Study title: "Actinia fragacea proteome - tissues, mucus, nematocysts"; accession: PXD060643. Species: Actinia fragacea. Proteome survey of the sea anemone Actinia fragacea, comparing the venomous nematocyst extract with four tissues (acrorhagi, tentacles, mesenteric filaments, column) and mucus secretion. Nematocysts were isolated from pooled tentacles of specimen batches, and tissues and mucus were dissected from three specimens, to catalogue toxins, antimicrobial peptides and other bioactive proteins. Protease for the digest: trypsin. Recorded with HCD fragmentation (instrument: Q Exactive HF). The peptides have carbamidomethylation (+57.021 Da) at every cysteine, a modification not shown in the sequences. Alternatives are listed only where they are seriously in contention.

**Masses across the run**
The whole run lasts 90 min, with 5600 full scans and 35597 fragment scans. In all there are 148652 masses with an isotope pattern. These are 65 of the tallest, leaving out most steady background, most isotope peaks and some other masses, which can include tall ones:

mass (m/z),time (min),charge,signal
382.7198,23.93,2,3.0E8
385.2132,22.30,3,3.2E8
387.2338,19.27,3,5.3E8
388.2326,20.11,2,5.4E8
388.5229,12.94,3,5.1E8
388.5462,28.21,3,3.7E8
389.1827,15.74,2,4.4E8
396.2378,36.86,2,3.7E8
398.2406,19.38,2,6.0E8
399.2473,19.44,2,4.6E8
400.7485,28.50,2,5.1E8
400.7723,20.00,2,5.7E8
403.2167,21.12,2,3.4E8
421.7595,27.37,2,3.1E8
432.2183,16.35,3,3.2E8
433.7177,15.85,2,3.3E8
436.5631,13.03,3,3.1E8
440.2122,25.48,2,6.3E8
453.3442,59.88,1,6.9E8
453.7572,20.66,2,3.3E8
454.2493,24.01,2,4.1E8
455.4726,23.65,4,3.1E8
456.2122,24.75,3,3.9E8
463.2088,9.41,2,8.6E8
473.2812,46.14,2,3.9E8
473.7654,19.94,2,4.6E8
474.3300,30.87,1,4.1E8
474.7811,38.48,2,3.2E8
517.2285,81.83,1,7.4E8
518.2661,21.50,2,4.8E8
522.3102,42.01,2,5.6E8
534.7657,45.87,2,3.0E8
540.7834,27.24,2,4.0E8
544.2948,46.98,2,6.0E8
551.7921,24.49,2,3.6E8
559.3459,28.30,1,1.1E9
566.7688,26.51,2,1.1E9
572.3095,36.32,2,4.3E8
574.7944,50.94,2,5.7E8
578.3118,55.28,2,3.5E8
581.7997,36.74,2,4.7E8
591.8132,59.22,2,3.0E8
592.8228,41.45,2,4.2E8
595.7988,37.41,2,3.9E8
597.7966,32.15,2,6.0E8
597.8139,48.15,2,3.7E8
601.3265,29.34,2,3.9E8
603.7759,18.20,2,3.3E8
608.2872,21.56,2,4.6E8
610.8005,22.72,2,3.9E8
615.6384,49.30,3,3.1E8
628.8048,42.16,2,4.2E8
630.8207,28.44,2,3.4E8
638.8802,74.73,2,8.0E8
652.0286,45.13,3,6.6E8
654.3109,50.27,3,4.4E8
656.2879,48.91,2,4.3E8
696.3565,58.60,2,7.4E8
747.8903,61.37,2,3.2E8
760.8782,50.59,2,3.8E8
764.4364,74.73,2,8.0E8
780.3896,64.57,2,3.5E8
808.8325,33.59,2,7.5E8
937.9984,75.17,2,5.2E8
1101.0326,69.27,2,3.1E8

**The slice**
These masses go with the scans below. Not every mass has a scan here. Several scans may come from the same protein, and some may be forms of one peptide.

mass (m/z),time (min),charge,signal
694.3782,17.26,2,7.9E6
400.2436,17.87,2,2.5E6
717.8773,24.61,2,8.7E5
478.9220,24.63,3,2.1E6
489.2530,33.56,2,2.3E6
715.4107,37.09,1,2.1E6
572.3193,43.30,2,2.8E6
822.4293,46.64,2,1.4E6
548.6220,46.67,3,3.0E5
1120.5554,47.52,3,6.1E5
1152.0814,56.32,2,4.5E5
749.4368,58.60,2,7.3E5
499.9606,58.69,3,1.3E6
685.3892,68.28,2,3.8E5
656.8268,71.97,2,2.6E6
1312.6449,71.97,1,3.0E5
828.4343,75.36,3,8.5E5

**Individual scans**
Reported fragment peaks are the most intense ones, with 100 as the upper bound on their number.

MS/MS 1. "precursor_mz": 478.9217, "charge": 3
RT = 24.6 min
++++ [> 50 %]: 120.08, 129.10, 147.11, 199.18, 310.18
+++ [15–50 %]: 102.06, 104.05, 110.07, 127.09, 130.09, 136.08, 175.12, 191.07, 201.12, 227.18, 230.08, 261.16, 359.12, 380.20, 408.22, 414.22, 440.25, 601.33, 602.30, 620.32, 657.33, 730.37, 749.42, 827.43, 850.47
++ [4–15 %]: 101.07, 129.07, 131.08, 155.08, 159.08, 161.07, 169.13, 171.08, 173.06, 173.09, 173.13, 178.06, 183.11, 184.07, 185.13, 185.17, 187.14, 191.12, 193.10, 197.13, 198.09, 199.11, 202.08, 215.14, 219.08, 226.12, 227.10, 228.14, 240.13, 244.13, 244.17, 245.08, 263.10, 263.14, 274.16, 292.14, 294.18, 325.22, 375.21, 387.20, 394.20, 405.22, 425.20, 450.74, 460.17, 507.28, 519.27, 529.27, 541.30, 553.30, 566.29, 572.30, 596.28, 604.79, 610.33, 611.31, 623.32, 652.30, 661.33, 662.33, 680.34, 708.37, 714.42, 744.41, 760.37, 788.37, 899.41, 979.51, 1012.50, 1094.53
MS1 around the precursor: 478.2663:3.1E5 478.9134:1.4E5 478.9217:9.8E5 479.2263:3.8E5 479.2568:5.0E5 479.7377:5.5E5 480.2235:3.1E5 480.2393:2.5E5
Identified fragments:
y1 +K: 147.11
y2 +Y: 310.18
y3 +D: 425.20
y4 +K: 553.30
y6 +PV: 749.42
y6++: 375.21
y7 +T: 850.47
y8 +E: 979.51
y9 +D: 1094.53
y10++ +N: 604.79
y11++ +L: 661.33
b2 +IL: 227.18
y1-H2O: 129.10
y1-NH3: 130.09
y10-NH3++: 596.28
a2: 199.18
int. PVK: 325.22
int. NDE: 359.12
int. PVKD: 440.25
int. NDET: 460.17
Imm-E: 102.06
Imm-Y: 136.08
Peptide candidates:
#1 ILNDETPVKDYK (prob. 99%)
Source protein: UV excision repair protein RAD23 (LOC116298505, A0A6P8I2V1, Actinia tenebrosa)

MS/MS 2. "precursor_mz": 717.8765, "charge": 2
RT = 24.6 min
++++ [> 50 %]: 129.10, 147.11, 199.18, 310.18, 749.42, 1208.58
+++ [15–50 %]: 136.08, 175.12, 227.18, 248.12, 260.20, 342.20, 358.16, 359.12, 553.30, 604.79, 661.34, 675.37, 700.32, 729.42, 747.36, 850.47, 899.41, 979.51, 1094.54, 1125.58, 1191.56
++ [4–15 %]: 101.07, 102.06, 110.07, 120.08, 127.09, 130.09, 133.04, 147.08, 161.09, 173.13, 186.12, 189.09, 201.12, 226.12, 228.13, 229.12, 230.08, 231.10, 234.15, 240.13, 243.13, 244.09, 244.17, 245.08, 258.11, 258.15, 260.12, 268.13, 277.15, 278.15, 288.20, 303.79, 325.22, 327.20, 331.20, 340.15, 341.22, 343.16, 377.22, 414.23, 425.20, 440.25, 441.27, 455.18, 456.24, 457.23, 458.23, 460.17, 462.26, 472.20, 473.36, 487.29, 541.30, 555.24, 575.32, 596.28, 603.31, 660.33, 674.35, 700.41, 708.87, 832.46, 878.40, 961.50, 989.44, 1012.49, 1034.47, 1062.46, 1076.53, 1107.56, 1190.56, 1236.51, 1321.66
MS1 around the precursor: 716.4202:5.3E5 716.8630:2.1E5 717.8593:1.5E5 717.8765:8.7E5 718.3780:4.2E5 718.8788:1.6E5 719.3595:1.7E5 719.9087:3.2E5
Same neutral mass as scan 1, in a different charge state and at about the same time. Recurring here: that scan's y3, y4, y6, y7, y8, y9, y10++ and y11++.
Identified fragments:
y1 +K: 147.11
y2 +Y: 310.18
y3 +D: 425.20
y4 +K: 553.30
y6 +PV: 749.42
y7 +T: 850.47
y8 +E: 979.51
y9 +D: 1094.54
y10 +N: 1208.58
y10++: 604.79
y11 +L: 1321.66
y11++: 661.34
b2 +IL: 227.18
b3 +N: 341.22
b4 +D: 456.24
b10: 1125.58
y1-H2O: 129.10
y1-NH3: 130.09
y7-H2O: 832.46
y8-H2O: 961.50
y9-H2O: 1076.53
y10-H2O: 1190.56
y10-NH3: 1191.56
y10-NH3++: 596.28
b10-H2O: 1107.56
a2: 199.18
parent-H2O++: 708.87
int. LN: 228.13
int. ND: 230.08
int. ET: 231.10
int. DE: 245.08
int. PVK: 325.22
int. LND: 343.16
int. NDE: 359.12
int. PVKD: 440.25
int. NDET: 460.17
int. LNDE: 472.20
int. PVKDY: 603.31
Imm-E: 102.06
Imm-Y: 136.08
Peptide candidates:
#1 ILNDETPVKDYK (prob. 99%)
Source protein: UV excision repair protein RAD23 (LOC116298505, A0A6P8I2V1, Actinia tenebrosa)
Likely interfering peptide: LSDDQMSVEEQR/2 at m/z 718.82, with y1 175.12, b2 201.12, y5 660.33, y6 747.36, y7 878.40, y10 1236.51

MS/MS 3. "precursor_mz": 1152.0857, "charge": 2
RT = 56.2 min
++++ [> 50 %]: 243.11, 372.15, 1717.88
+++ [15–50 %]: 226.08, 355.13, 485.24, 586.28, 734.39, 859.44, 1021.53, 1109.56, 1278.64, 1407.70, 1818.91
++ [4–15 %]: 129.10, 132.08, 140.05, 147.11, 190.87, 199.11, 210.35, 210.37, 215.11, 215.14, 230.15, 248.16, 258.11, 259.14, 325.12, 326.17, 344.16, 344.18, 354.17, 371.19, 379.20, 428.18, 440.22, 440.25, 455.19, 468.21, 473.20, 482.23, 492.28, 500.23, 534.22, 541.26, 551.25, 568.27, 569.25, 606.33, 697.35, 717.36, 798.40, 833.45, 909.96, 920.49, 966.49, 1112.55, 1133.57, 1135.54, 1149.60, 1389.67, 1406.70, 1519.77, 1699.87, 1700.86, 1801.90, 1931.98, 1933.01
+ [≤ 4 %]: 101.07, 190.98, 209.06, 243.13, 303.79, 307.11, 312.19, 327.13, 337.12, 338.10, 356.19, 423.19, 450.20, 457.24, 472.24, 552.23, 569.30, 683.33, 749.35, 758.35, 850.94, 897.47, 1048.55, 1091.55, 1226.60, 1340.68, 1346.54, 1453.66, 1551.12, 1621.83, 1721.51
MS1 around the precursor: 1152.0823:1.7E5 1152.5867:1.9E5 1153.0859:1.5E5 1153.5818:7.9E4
Identified fragments:
y1 +K: 147.11
y2 +T: 248.16
y3 +M: 379.20
y4 +L: 492.28
y5 +N: 606.33
y6 +Q: 734.39
y7 +V: 833.45
y8 +S: 920.49
y9 +T: 1021.53
y10 +Q: 1149.60
y11 +E: 1278.64
y12 +Q: 1406.70
y13 +L: 1519.77
y15 +PT: 1717.88
y15++: 859.44
y16 +T: 1818.91
y16++: 909.96
b2 +NQ: 243.11
b3 +E: 372.15
b4 +L: 485.24
b5 +T: 586.28
b6 +P: 683.33
b8 +TL: 897.47
y1-H2O: 129.10
y2-H2O: 230.15
y6-NH3: 717.36
y12-NH3: 1389.67
y15-H2O: 1699.87
y15-NH3: 1700.86
y15-NH3++: 850.94
y16-NH3: 1801.90
b2-NH3: 226.08
b3-NH3: 355.13
b4-NH3: 468.21
b5-H2O: 568.27
b5-NH3: 569.25
a2: 215.11
a3: 344.16
a4: 457.24
int. TP: 199.11
int. LT: 215.14
int. EL: 243.13
int. QE: 258.11
int. LTP: 312.19
int. ELT-H2O: 326.17
int. ELT: 344.18
int. QNL: 356.19
int. QEL: 371.19
int. PTLQ: 440.25
int. QELT: 472.24
int. PTLQE: 569.30
int. PTLQEQ: 697.35
Imm-Q: 101.07
y12 iso1: 1407.70
Peptide candidates:
#1 NQELTPTLQEQTSVQNLMTK (prob. 99%)
Source protein: Interleukin enhancer-binding factor 2 homolog (LOC116308318, A0A6P8J4K0, Actinia tenebrosa)

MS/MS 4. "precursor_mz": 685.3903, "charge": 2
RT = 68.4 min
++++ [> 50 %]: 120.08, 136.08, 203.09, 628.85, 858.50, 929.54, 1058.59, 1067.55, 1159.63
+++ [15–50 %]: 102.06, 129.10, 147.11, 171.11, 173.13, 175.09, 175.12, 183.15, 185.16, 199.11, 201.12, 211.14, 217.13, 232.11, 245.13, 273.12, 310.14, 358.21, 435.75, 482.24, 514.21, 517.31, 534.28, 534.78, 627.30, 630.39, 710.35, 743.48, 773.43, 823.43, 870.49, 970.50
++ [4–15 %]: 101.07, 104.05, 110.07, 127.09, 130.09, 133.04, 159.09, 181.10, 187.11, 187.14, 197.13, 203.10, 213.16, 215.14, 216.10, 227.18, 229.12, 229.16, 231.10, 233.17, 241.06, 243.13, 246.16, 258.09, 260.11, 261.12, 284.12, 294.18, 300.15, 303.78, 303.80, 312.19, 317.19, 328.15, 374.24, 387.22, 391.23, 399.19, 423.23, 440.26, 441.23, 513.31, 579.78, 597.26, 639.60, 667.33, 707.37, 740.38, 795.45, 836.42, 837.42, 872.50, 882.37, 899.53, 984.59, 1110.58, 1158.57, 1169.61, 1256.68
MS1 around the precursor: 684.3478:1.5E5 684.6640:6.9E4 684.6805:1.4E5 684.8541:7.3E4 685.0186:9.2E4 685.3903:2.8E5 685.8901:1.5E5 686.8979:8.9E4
Identified fragments:
y1 +R: 175.12
y2 +A: 246.16
y3 +A: 317.19
y5 +SL: 517.31
y6 +L: 630.39
y7 +I: 743.48
y8 +D: 858.50
y9 +A: 929.54
y10 +E: 1058.59
y11 +T: 1159.63
y12 +P: 1256.68
y12++: 628.85
b2 +LP: 211.14
b3 +T: 312.19
b4 +E: 441.23
b6 +AD: 627.30
b7 +I: 740.38
b3-H2O: 294.18
b4-H2O: 423.23
a2: 183.15
int. ADI: 300.15
int. PTE-H2O: 310.14
int. PTE: 328.15
int. PTEA: 399.19
int. PTEAD: 514.21
Imm-E: 102.06
Peptide candidates:
#1 LPTEADILSLAAR (prob. 99%)
Source protein: Interleukin enhancer-binding factor 2 homolog (LOC116308318, A0A6P8J4K0, Actinia tenebrosa)

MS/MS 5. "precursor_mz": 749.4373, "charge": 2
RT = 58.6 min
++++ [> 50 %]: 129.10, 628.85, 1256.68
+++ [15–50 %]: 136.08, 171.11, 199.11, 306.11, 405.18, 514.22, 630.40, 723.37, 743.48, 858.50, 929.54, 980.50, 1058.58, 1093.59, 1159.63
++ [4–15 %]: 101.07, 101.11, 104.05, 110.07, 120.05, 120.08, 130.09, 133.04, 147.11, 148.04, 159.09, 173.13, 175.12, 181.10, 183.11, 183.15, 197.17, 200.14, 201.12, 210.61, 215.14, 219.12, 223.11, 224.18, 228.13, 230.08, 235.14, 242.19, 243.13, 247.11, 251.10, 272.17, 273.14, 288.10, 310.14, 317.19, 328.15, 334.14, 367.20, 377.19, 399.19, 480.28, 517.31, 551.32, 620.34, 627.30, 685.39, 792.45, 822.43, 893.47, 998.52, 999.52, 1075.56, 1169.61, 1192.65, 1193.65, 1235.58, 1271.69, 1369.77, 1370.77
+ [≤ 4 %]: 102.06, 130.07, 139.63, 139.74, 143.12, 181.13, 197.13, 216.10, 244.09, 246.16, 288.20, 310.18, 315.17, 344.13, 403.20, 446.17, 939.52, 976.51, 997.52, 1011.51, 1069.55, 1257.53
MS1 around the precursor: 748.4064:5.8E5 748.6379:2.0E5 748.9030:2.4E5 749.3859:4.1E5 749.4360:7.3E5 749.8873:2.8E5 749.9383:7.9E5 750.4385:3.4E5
Compared with scan 4, the neutral mass is about 128.09 Da heavier. Shared peaks include that scan's y6, y7, y8, y9, y10, y11, y12 and y12++.
Identified fragments:
y1 +R: 175.12
y2 +A: 246.16
y3 +A: 317.19
y5 +SL: 517.31
y6 +L: 630.40
y7 +I: 743.48
y8 +D: 858.50
y9 +A: 929.54
y10 +E: 1058.58
y11 +T: 1159.63
y12 +P: 1256.68
y12++: 628.85
y13 +L: 1369.77
y13++: 685.39
b2 +KL: 242.19
b2-H2O: 224.18
b5-H2O: 551.32
a1: 101.11
int. PTE-H2O: 310.14
int. PTE: 328.15
int. PTEA: 399.19
int. PTEAD: 514.22
int. PTEADI: 627.30
Imm-E: 102.06
y13 iso1: 1370.77
Peptide candidates:
#1 KLPTEADILSLAAR (prob. 99%)
Source protein: Interleukin enhancer-binding factor 2 homolog (LOC116308318, A0A6P8J4K0, Actinia tenebrosa)

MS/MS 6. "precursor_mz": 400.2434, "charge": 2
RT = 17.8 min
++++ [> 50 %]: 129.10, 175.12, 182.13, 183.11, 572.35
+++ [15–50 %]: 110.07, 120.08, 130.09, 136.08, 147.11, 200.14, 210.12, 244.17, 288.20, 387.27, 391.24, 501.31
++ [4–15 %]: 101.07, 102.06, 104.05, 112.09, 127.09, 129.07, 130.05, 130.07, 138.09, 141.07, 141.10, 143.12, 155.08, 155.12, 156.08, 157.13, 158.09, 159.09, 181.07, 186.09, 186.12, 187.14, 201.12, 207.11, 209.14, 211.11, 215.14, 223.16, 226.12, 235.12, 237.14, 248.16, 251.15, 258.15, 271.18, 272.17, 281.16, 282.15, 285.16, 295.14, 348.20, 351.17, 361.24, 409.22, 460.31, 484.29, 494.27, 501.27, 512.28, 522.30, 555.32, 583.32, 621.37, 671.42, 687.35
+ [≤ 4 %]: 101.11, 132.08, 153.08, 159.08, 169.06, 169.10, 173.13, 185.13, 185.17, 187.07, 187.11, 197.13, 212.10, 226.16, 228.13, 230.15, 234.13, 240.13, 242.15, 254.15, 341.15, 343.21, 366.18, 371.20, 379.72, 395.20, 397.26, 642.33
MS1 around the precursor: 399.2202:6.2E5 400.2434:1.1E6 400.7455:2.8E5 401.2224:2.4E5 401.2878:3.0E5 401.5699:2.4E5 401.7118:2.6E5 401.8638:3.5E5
Identified fragments:
y1 +R: 175.12
y2 +L: 288.20
y3 +V: 387.27
y4 +N: 501.31
y5 +A: 572.35
y6 +V: 671.42
b2 +QV: 228.13
b5 +ANV: 512.28
y1-NH3: 158.09
y4-NH3: 484.29
y5-NH3: 555.32
b2-H2O: 210.12
b2-NH3: 211.11
b3-H2O: 281.16
b3-NH3: 282.15
b4-H2O: 395.20
b5-H2O: 494.27
a1: 101.07
a2: 200.14
a3: 271.18
parent-H2O++: 391.24
int. VAN: 285.16
Imm-R-NH3: 112.09
Peptide candidates:
#1 QVANVLR (prob. 99%)
Source protein: Apoptosis regulator BAX-like (LOC116286506, A0A6P8H834, Actinia tenebrosa)

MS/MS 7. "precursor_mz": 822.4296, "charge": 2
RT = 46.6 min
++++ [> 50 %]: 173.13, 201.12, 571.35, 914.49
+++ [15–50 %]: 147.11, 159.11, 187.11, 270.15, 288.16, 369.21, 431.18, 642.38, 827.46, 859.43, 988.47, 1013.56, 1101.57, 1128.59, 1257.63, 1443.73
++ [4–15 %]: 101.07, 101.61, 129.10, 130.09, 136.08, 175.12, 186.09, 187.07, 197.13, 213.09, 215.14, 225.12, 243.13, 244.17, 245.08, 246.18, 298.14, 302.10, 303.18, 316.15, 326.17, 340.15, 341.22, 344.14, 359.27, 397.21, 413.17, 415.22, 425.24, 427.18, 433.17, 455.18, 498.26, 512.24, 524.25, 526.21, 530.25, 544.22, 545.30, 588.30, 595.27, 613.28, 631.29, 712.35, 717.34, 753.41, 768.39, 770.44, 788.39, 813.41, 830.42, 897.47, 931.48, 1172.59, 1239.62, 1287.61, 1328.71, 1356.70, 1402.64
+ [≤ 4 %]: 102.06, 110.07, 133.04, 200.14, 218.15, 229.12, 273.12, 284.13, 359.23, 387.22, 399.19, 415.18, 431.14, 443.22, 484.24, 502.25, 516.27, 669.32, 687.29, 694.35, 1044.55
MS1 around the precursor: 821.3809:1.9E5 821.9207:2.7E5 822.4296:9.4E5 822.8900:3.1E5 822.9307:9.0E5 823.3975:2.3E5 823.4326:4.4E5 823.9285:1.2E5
Identified fragments:
y1 +K: 147.11
y2 +V: 246.18
y3 +I: 359.27
y5 +PD: 571.35
y6 +A: 642.38
y7 +Q: 770.44
y8 +G: 827.46
y9 +S: 914.49
y10 +V: 1013.56
y11 +D: 1128.59
y12 +E: 1257.63
y13 +V: 1356.70
y14 +S: 1443.73
b2 +TV: 201.12
b3 +S: 288.16
b4 +V: 387.22
b5 +E: 516.27
b6 +D: 631.29
y1-H2O: 129.10
y1-NH3: 130.09
y7-NH3: 753.41
y9-NH3: 897.47
y12-H2O: 1239.62
b3-H2O: 270.15
b4-H2O: 369.21
b5-H2O: 498.26
b6-H2O: 613.28
b7-H2O: 712.35
a2: 173.13
a4: 359.23
int. VS-CO: 159.11
int. GQ: 186.09
int. VS: 187.11
int. PD: 213.09
int. VE: 229.12
int. ED: 245.08
int. SGQ: 273.12
int. APD: 284.13
int. SVE-H2O: 298.14
int. SVE: 316.15
int. PDI: 326.17
int. VED: 344.14
int. APDI: 397.21
int. VSVE: 415.22
int. PDIV: 425.24
int. SVED: 431.18
Imm-Q: 101.07
Imm-E: 102.06
Peptide candidates:
#1 TVSVEDVSGQAPDIVK (prob. 99%)
Source protein: Apoptosis regulator BAX-like (LOC116286506, A0A6P8H834, Actinia tenebrosa)
Likely interfering peptide: ELDDALEANEELQR/2 at m/z 822.89, with y1 175.12, b2 243.13, y2 303.18, b5 544.22, y4 545.30, y6 788.39, y7 859.43, y8 988.47, y10 1172.59, y11 1287.61, y12 1402.64

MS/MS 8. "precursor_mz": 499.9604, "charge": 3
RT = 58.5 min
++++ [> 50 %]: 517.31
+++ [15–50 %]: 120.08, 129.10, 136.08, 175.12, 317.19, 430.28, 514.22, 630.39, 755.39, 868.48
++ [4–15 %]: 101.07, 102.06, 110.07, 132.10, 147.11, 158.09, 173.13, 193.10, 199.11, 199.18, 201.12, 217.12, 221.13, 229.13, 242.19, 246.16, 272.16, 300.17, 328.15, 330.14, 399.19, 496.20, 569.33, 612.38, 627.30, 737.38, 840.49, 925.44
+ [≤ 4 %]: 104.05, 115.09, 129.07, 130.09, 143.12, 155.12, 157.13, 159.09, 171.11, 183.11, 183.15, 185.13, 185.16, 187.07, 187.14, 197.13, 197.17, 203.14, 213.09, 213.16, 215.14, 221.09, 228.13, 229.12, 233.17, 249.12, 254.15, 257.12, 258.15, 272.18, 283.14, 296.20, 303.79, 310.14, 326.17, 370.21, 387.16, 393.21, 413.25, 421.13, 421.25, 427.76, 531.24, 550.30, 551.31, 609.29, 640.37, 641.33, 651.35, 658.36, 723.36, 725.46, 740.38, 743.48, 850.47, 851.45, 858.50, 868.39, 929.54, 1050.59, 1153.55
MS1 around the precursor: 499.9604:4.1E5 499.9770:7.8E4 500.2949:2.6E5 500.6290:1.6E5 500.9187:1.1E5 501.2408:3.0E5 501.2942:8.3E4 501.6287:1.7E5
Same neutral mass as scan 5, at another charge and at about the same time. The peaks in common include scan 5's y1, y2, y3, y5, y6, y7, y8 and y9.
Identified fragments:
y1 +R: 175.12
y2 +A: 246.16
y3 +A: 317.19
y4 +L: 430.28
y5 +S: 517.31
y6 +L: 630.39
y7 +I: 743.48
y8 +D: 858.50
y9 +A: 929.54
b2 +KL: 242.19
b5 +PTE: 569.33
b6 +A: 640.37
b7 +D: 755.39
b8 +I: 868.48
y1-NH3: 158.09
y2-NH3: 229.13
y3-NH3: 300.17
y4-NH3: 413.25
y6-H2O: 612.38
y7-H2O: 725.46
y8-H2O: 840.49
y8-NH3++: 421.25
b7-H2O: 737.38
b8-H2O: 850.47
b8-NH3: 851.45
b10-H2O: 1050.59
int. LA-CO: 157.13
int. PT-CO: 171.11
int. LS-CO: 173.13
int. LS-H2O: 183.11
int. LA: 185.13
int. AD: 187.07
int. PT: 199.11
int. LS: 201.12
int. DI: 229.12
int. SLA-H2O: 254.15
int. SLA: 272.16
int. PTE-H2O: 310.14
int. PTE: 328.15
int. PTEA: 399.19
int. PTEAD: 514.22
int. PTEADI: 627.30
Imm-E: 102.06
Peptide candidates:
#1 KLPTEADILSLAAR (prob. 99%)
Source protein: Interleukin enhancer-binding factor 2 homolog (LOC116308318, A0A6P8J4K0, Actinia tenebrosa)

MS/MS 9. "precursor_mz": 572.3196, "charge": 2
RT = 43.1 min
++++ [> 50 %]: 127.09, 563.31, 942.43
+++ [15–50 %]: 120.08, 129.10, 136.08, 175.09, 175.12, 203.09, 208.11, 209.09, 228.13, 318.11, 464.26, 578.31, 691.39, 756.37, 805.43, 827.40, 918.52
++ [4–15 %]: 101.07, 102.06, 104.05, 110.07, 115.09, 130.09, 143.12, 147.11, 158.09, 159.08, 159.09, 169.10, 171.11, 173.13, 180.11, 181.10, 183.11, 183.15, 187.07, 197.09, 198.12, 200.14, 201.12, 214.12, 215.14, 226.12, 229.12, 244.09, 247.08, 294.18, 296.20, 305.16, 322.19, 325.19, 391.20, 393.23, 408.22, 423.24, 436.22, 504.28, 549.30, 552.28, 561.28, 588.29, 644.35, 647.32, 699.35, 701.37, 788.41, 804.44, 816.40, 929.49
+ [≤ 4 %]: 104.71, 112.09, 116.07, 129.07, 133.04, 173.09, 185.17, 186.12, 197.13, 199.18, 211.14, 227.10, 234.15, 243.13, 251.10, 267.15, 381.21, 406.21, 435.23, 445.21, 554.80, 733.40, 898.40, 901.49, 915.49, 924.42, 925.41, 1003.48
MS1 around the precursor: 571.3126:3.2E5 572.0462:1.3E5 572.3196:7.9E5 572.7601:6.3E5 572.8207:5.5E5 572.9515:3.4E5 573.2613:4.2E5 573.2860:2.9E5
Identified fragments:
y1 +R: 175.12
y2 +F: 322.19
y3 +A: 393.23
y4 +A: 464.26
y5 +N: 578.31
y6 +I: 691.39
y7 +N: 805.43
y8 +L: 918.52
b2 +QP: 226.12
y1-NH3: 158.09
y2-NH3: 305.16
y5-NH3: 561.28
y7-NH3: 788.41
y8-NH3: 901.49
b2-H2O: 208.11
b2-NH3: 209.09
b4-H2O: 435.23
b4-NH3: 436.22
b5-NH3: 549.30
b7-H2O: 733.40
b8-H2O: 804.44
a1: 101.07
a2: 198.12
parent-H2O++: 563.31
int. PLN: 325.19
Imm-R-NH3: 112.09
Imm-F: 120.08
Peptide candidates:
#1 QPLNINAAFR (prob. 99%)
Source protein: Interleukin enhancer-binding factor 2 homolog (LOC116308318, A0A6P8J4K0, Actinia tenebrosa)

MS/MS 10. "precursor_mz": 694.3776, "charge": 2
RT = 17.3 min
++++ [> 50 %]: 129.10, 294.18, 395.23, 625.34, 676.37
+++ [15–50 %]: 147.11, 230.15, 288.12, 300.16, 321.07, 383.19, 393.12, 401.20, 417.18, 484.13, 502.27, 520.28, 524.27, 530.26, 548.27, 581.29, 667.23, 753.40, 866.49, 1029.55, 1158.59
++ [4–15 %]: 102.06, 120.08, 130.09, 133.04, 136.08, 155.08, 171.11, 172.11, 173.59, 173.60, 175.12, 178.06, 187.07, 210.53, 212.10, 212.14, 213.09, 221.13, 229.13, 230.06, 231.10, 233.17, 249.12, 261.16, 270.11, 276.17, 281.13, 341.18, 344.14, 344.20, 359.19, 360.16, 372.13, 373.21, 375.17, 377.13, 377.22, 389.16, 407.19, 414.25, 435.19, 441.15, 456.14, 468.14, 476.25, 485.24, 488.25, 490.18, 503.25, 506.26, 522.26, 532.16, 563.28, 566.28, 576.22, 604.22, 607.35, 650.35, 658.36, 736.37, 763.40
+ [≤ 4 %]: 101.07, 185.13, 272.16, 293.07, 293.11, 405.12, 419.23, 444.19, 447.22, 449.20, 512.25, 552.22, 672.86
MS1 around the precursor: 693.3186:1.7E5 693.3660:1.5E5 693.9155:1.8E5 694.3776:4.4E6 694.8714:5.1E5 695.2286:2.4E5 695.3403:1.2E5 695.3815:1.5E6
Identified fragments:
y1 +R: 175.12
y4 +PAA: 414.25
y6 +PN: 625.34
y7 +Q: 753.40
y8 +L: 866.49
y9 +Y: 1029.55
y10 +E: 1158.59
b2 +TK: 230.15
b3 +E: 359.19
b4 +Y: 522.26
b6 +LQ: 763.40
y2-NH3: 229.13
y7-NH3: 736.37
b2-H2O: 212.14
b3-H2O: 341.18
b10-NH3++: 563.28
Imm-Q: 101.07
Imm-E: 102.06
Imm-Y: 136.08
Peptide candidates:
#1 TKEYLQPNPAAR (prob. 90%)
Source protein: Endophilin-A3-like (LOC116296801, A0A6P8HZC3, Actinia tenebrosa)

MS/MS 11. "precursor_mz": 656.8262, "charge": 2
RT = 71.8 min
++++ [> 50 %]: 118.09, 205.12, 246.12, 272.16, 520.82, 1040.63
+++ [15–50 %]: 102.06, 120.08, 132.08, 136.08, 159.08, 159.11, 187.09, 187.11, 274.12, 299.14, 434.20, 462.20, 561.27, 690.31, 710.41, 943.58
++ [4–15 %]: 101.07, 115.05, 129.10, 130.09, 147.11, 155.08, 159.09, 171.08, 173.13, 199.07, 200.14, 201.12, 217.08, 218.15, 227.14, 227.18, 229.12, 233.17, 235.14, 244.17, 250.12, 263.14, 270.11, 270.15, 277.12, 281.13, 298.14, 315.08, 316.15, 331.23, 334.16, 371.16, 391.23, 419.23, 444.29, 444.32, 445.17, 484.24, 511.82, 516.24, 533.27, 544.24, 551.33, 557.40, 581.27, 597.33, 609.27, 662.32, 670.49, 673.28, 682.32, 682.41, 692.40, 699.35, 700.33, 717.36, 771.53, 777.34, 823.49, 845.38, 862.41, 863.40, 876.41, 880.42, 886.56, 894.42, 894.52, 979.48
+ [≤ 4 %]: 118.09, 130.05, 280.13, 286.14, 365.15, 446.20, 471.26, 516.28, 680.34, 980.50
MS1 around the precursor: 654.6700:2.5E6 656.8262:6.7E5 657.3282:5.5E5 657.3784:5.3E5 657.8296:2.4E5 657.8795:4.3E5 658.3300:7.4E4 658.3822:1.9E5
Identified fragments:
y1 +V: 118.09
y2 +S: 205.12
y3 +E: 334.16
y8: 894.42
b2 +TG: 159.08
b3 +L: 272.16
b4 +F: 419.23
b5 +P: 516.28
b7 +SN: 717.36
b8 +Y: 880.42
b9 +V: 979.48
y2-H2O: 187.11
y3-H2O: 316.15
y8-H2O: 876.41
b7-H2O: 699.35
b7-NH3: 700.33
b8-H2O: 862.41
b8-NH3: 863.40
a3: 244.17
a4: 391.23
int. PSN-H2O: 281.13
int. PSN: 299.14
int. SNY: 365.15
int. FPSN: 446.20
int. PSNY: 462.20
int. PSNYV: 561.27
int. PSNYVE: 690.31
Imm-E: 102.06
Imm-F: 120.08
Imm-Y: 136.08
Peptide candidates:
#1 TGLFPSNYVESV (prob. 99%)
Source protein: Endophilin-A3-like (LOC116296801, A0A6P8HZC3, Actinia tenebrosa)
Likely interfering peptide: SWPGDTIILLAK/2 at m/z 657.38, with y1 147.11, y2 218.15, b2 274.12, y3 331.23, y4 444.32, y5 557.40, y6 670.49, y7 771.53, y8 886.56, y9 943.58, y10 1040.63

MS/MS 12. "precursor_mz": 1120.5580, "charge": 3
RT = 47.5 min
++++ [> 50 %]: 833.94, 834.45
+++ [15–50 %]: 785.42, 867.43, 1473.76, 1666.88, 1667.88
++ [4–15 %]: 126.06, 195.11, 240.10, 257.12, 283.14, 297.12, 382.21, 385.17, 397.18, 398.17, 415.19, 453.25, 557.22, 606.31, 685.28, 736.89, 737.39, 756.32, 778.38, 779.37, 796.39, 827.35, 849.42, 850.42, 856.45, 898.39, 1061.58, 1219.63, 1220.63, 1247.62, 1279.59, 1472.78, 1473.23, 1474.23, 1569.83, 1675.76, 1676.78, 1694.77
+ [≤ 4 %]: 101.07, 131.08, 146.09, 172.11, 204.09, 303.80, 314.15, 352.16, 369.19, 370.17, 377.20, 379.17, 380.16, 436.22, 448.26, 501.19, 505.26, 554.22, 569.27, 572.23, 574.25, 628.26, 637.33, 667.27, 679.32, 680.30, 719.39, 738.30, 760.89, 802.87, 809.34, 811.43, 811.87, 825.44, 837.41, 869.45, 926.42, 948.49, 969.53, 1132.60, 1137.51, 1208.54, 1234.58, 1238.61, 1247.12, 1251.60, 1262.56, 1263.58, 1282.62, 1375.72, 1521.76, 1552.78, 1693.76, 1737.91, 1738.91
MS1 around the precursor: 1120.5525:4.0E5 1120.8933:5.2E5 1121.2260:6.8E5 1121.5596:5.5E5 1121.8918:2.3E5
Identified fragments:
y3 +TEK: 377.20
y4 +Q: 505.26
y5 +T: 606.31
y6 +I: 719.39
y7 +H: 856.45
y8 +I: 969.53
y9 +Y: 1132.60
y10 +S: 1219.63
y12 +GV: 1375.72
y13 +P: 1472.78
y13++: 736.89
y14 +P: 1569.83
y14++: 785.42
y15 +P: 1666.88
y15++: 833.94
y16 +A: 1737.91
y16++: 869.45
y24++: 1247.12
y25++ +A: 1282.62
y29++: 1473.23
b2 +QQ: 257.12
b3 +G: 314.15
b4 +T: 415.19
b6 +PG: 569.27
b8 +QV: 796.39
b9 +A: 867.43
b13: 1251.60
b18: 1693.76
y15-NH3++: 825.44
y24-NH3++: 1238.61
b2-NH3: 240.10
b3-NH3: 297.12
b4-H2O: 397.18
b4-NH3: 398.17
b7-H2O: 679.32
b7-NH3: 680.30
b8-H2O: 778.38
b8-NH3: 779.37
b9-H2O: 849.42
b13-NH3: 1234.58
b18-H2O: 1675.76
b18-NH3: 1676.78
a1: 101.07
int. PP: 195.11
int. PGQ: 283.14
int. PGQV: 382.21
int. PSAE: 385.17
int. PPPGV: 448.26
int. PGQVA: 453.25
int. PSAEGD: 557.22
y13++ iso1: 737.39
y15++ iso1: 834.45
b9-H2O iso1: 850.42
y10 iso1: 1220.63
y24++ iso1: 1247.62
y15 iso1: 1667.88
b18 iso1: 1694.77
y16 iso1: 1738.91
Peptide candidates:
#1 QQGTPGQVAPSAEGDQAAPPPGVSYIHITQTEK (prob. 99%)
Source protein: UV excision repair protein RAD23 (LOC116298505, A0A6P8I2V1, Actinia tenebrosa)

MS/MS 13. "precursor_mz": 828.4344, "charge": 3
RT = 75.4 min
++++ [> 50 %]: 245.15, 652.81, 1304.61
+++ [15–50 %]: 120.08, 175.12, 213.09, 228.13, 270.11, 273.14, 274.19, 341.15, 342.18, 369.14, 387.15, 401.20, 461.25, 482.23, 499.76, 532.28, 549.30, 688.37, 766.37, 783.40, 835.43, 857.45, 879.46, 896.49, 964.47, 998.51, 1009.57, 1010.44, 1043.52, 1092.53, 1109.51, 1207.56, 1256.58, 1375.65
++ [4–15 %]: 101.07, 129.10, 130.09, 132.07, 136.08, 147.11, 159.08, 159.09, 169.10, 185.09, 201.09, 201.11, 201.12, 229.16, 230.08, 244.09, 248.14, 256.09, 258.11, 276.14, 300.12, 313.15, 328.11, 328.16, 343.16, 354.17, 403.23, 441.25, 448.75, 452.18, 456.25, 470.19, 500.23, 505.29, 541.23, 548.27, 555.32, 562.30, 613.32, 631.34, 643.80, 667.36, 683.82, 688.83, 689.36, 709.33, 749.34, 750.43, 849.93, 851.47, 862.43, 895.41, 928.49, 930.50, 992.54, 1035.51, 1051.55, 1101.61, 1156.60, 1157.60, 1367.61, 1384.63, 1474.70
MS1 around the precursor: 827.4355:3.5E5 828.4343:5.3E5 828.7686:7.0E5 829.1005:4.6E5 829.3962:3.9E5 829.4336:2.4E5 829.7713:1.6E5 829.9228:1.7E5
Identified fragments:
y1 +R: 175.12
y2 +V: 274.19
y3 +E: 403.23
y4 +E: 532.28
y5 +V: 631.34
y7 +FG: 835.43
y8 +E: 964.47
y9 +A: 1035.51
y10 +G: 1092.53
y11 +D: 1207.56
y12 +P: 1304.61
y12++: 652.81
y13 +A: 1375.65
b2 +IN: 228.13
b3 +N: 342.18
b4 +V: 441.25
b7 +LDN: 783.40
b8 +L: 896.49
b9 +I: 1009.57
y12-H2O++: 643.80
b7-NH3: 766.37
b8-NH3: 879.46
b9-NH3: 992.54
int. AP: 169.10
int. PD-CO: 185.09
int. AE: 201.09
int. PD: 213.09
int. DN: 230.08
int. DGA: 244.09
int. GAE: 258.11
int. PDG: 270.11
int. NNV: 328.16
int. APDG: 341.15
int. LDN: 343.16
int. LDNL: 456.25
int. PDGAE: 470.19
Imm-F: 120.08
Peptide candidates:
#1 INNVLDNLIVAPDGAEFGVEEVR (prob. 99%)
Source protein: Interleukin enhancer-binding factor 2 homolog (LOC116308318, A0A6P8J4K0, Actinia tenebrosa)

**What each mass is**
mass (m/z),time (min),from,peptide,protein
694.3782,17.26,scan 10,TKEYLQPNPAAR,Endophilin-A3-like (A0A6P8HZC3)
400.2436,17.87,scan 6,QVANVLR,Apoptosis regulator BAX-like (A0A6P8H834)
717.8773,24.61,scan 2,ILNDETPVKDYK,UV excision repair protein RAD23 (A0A6P8I2V1)
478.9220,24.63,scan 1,ILNDETPVKDYK,UV excision repair protein RAD23 (A0A6P8I2V1)
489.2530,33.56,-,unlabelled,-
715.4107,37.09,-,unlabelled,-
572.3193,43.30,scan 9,QPLNINAAFR,Interleukin enhancer-binding factor 2 homolog (A0A6P8J4K0)
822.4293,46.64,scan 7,TVSVEDVSGQAPDIVK,Apoptosis regulator BAX-like (A0A6P8H834)
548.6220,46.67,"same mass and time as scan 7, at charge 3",TVSVEDVSGQAPDIVK,Apoptosis regulator BAX-like (A0A6P8H834)
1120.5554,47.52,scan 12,QQGTPGQVAPSAEGDQAAPPPGVSYIHITQTEK,UV excision repair protein RAD23 (A0A6P8I2V1)
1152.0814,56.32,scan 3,NQELTPTLQEQTSVQNLMTK,Interleukin enhancer-binding factor 2 homolog (A0A6P8J4K0)
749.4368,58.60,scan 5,KLPTEADILSLAAR,Interleukin enhancer-binding factor 2 homolog (A0A6P8J4K0)
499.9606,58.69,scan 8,KLPTEADILSLAAR,Interleukin enhancer-binding factor 2 homolog (A0A6P8J4K0)
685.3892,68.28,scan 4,LPTEADILSLAAR,Interleukin enhancer-binding factor 2 homolog (A0A6P8J4K0)
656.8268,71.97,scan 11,TGLFPSNYVESV,Endophilin-A3-like (A0A6P8HZC3)
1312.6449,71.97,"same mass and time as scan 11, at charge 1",TGLFPSNYVESV,Endophilin-A3-like (A0A6P8HZC3)
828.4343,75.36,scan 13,INNVLDNLIVAPDGAEFGVEEVR,Interleukin enhancer-binding factor 2 homolog (A0A6P8J4K0)

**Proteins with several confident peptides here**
- Scans 1, 2 and 12: 2 peptides of UV excision repair protein RAD23 (LOC116298505, A0A6P8I2V1, Actinia tenebrosa). These scans cover residues 52-63 and 323-355 of its 397 residues.
- Scans 3, 4, 5, 8, 9 and 13: 5 peptides of Interleukin enhancer-binding factor 2 homolog (LOC116308318, A0A6P8J4K0, Actinia tenebrosa). These scans cover residues 63-105, 130-143 and 268-277 of its 406 residues.
- Scans 6 and 7: 2 peptides of Apoptosis regulator BAX-like (LOC116286506, A0A6P8H834, Actinia tenebrosa). These scans cover residues 30-45 and 73-79 of its 211 residues.
- Scans 10 and 11: 2 peptides of Endophilin-A3-like (LOC116296801, A0A6P8HZC3, Actinia tenebrosa). These scans cover residues 54-65 and 341-352 of its 352 residues.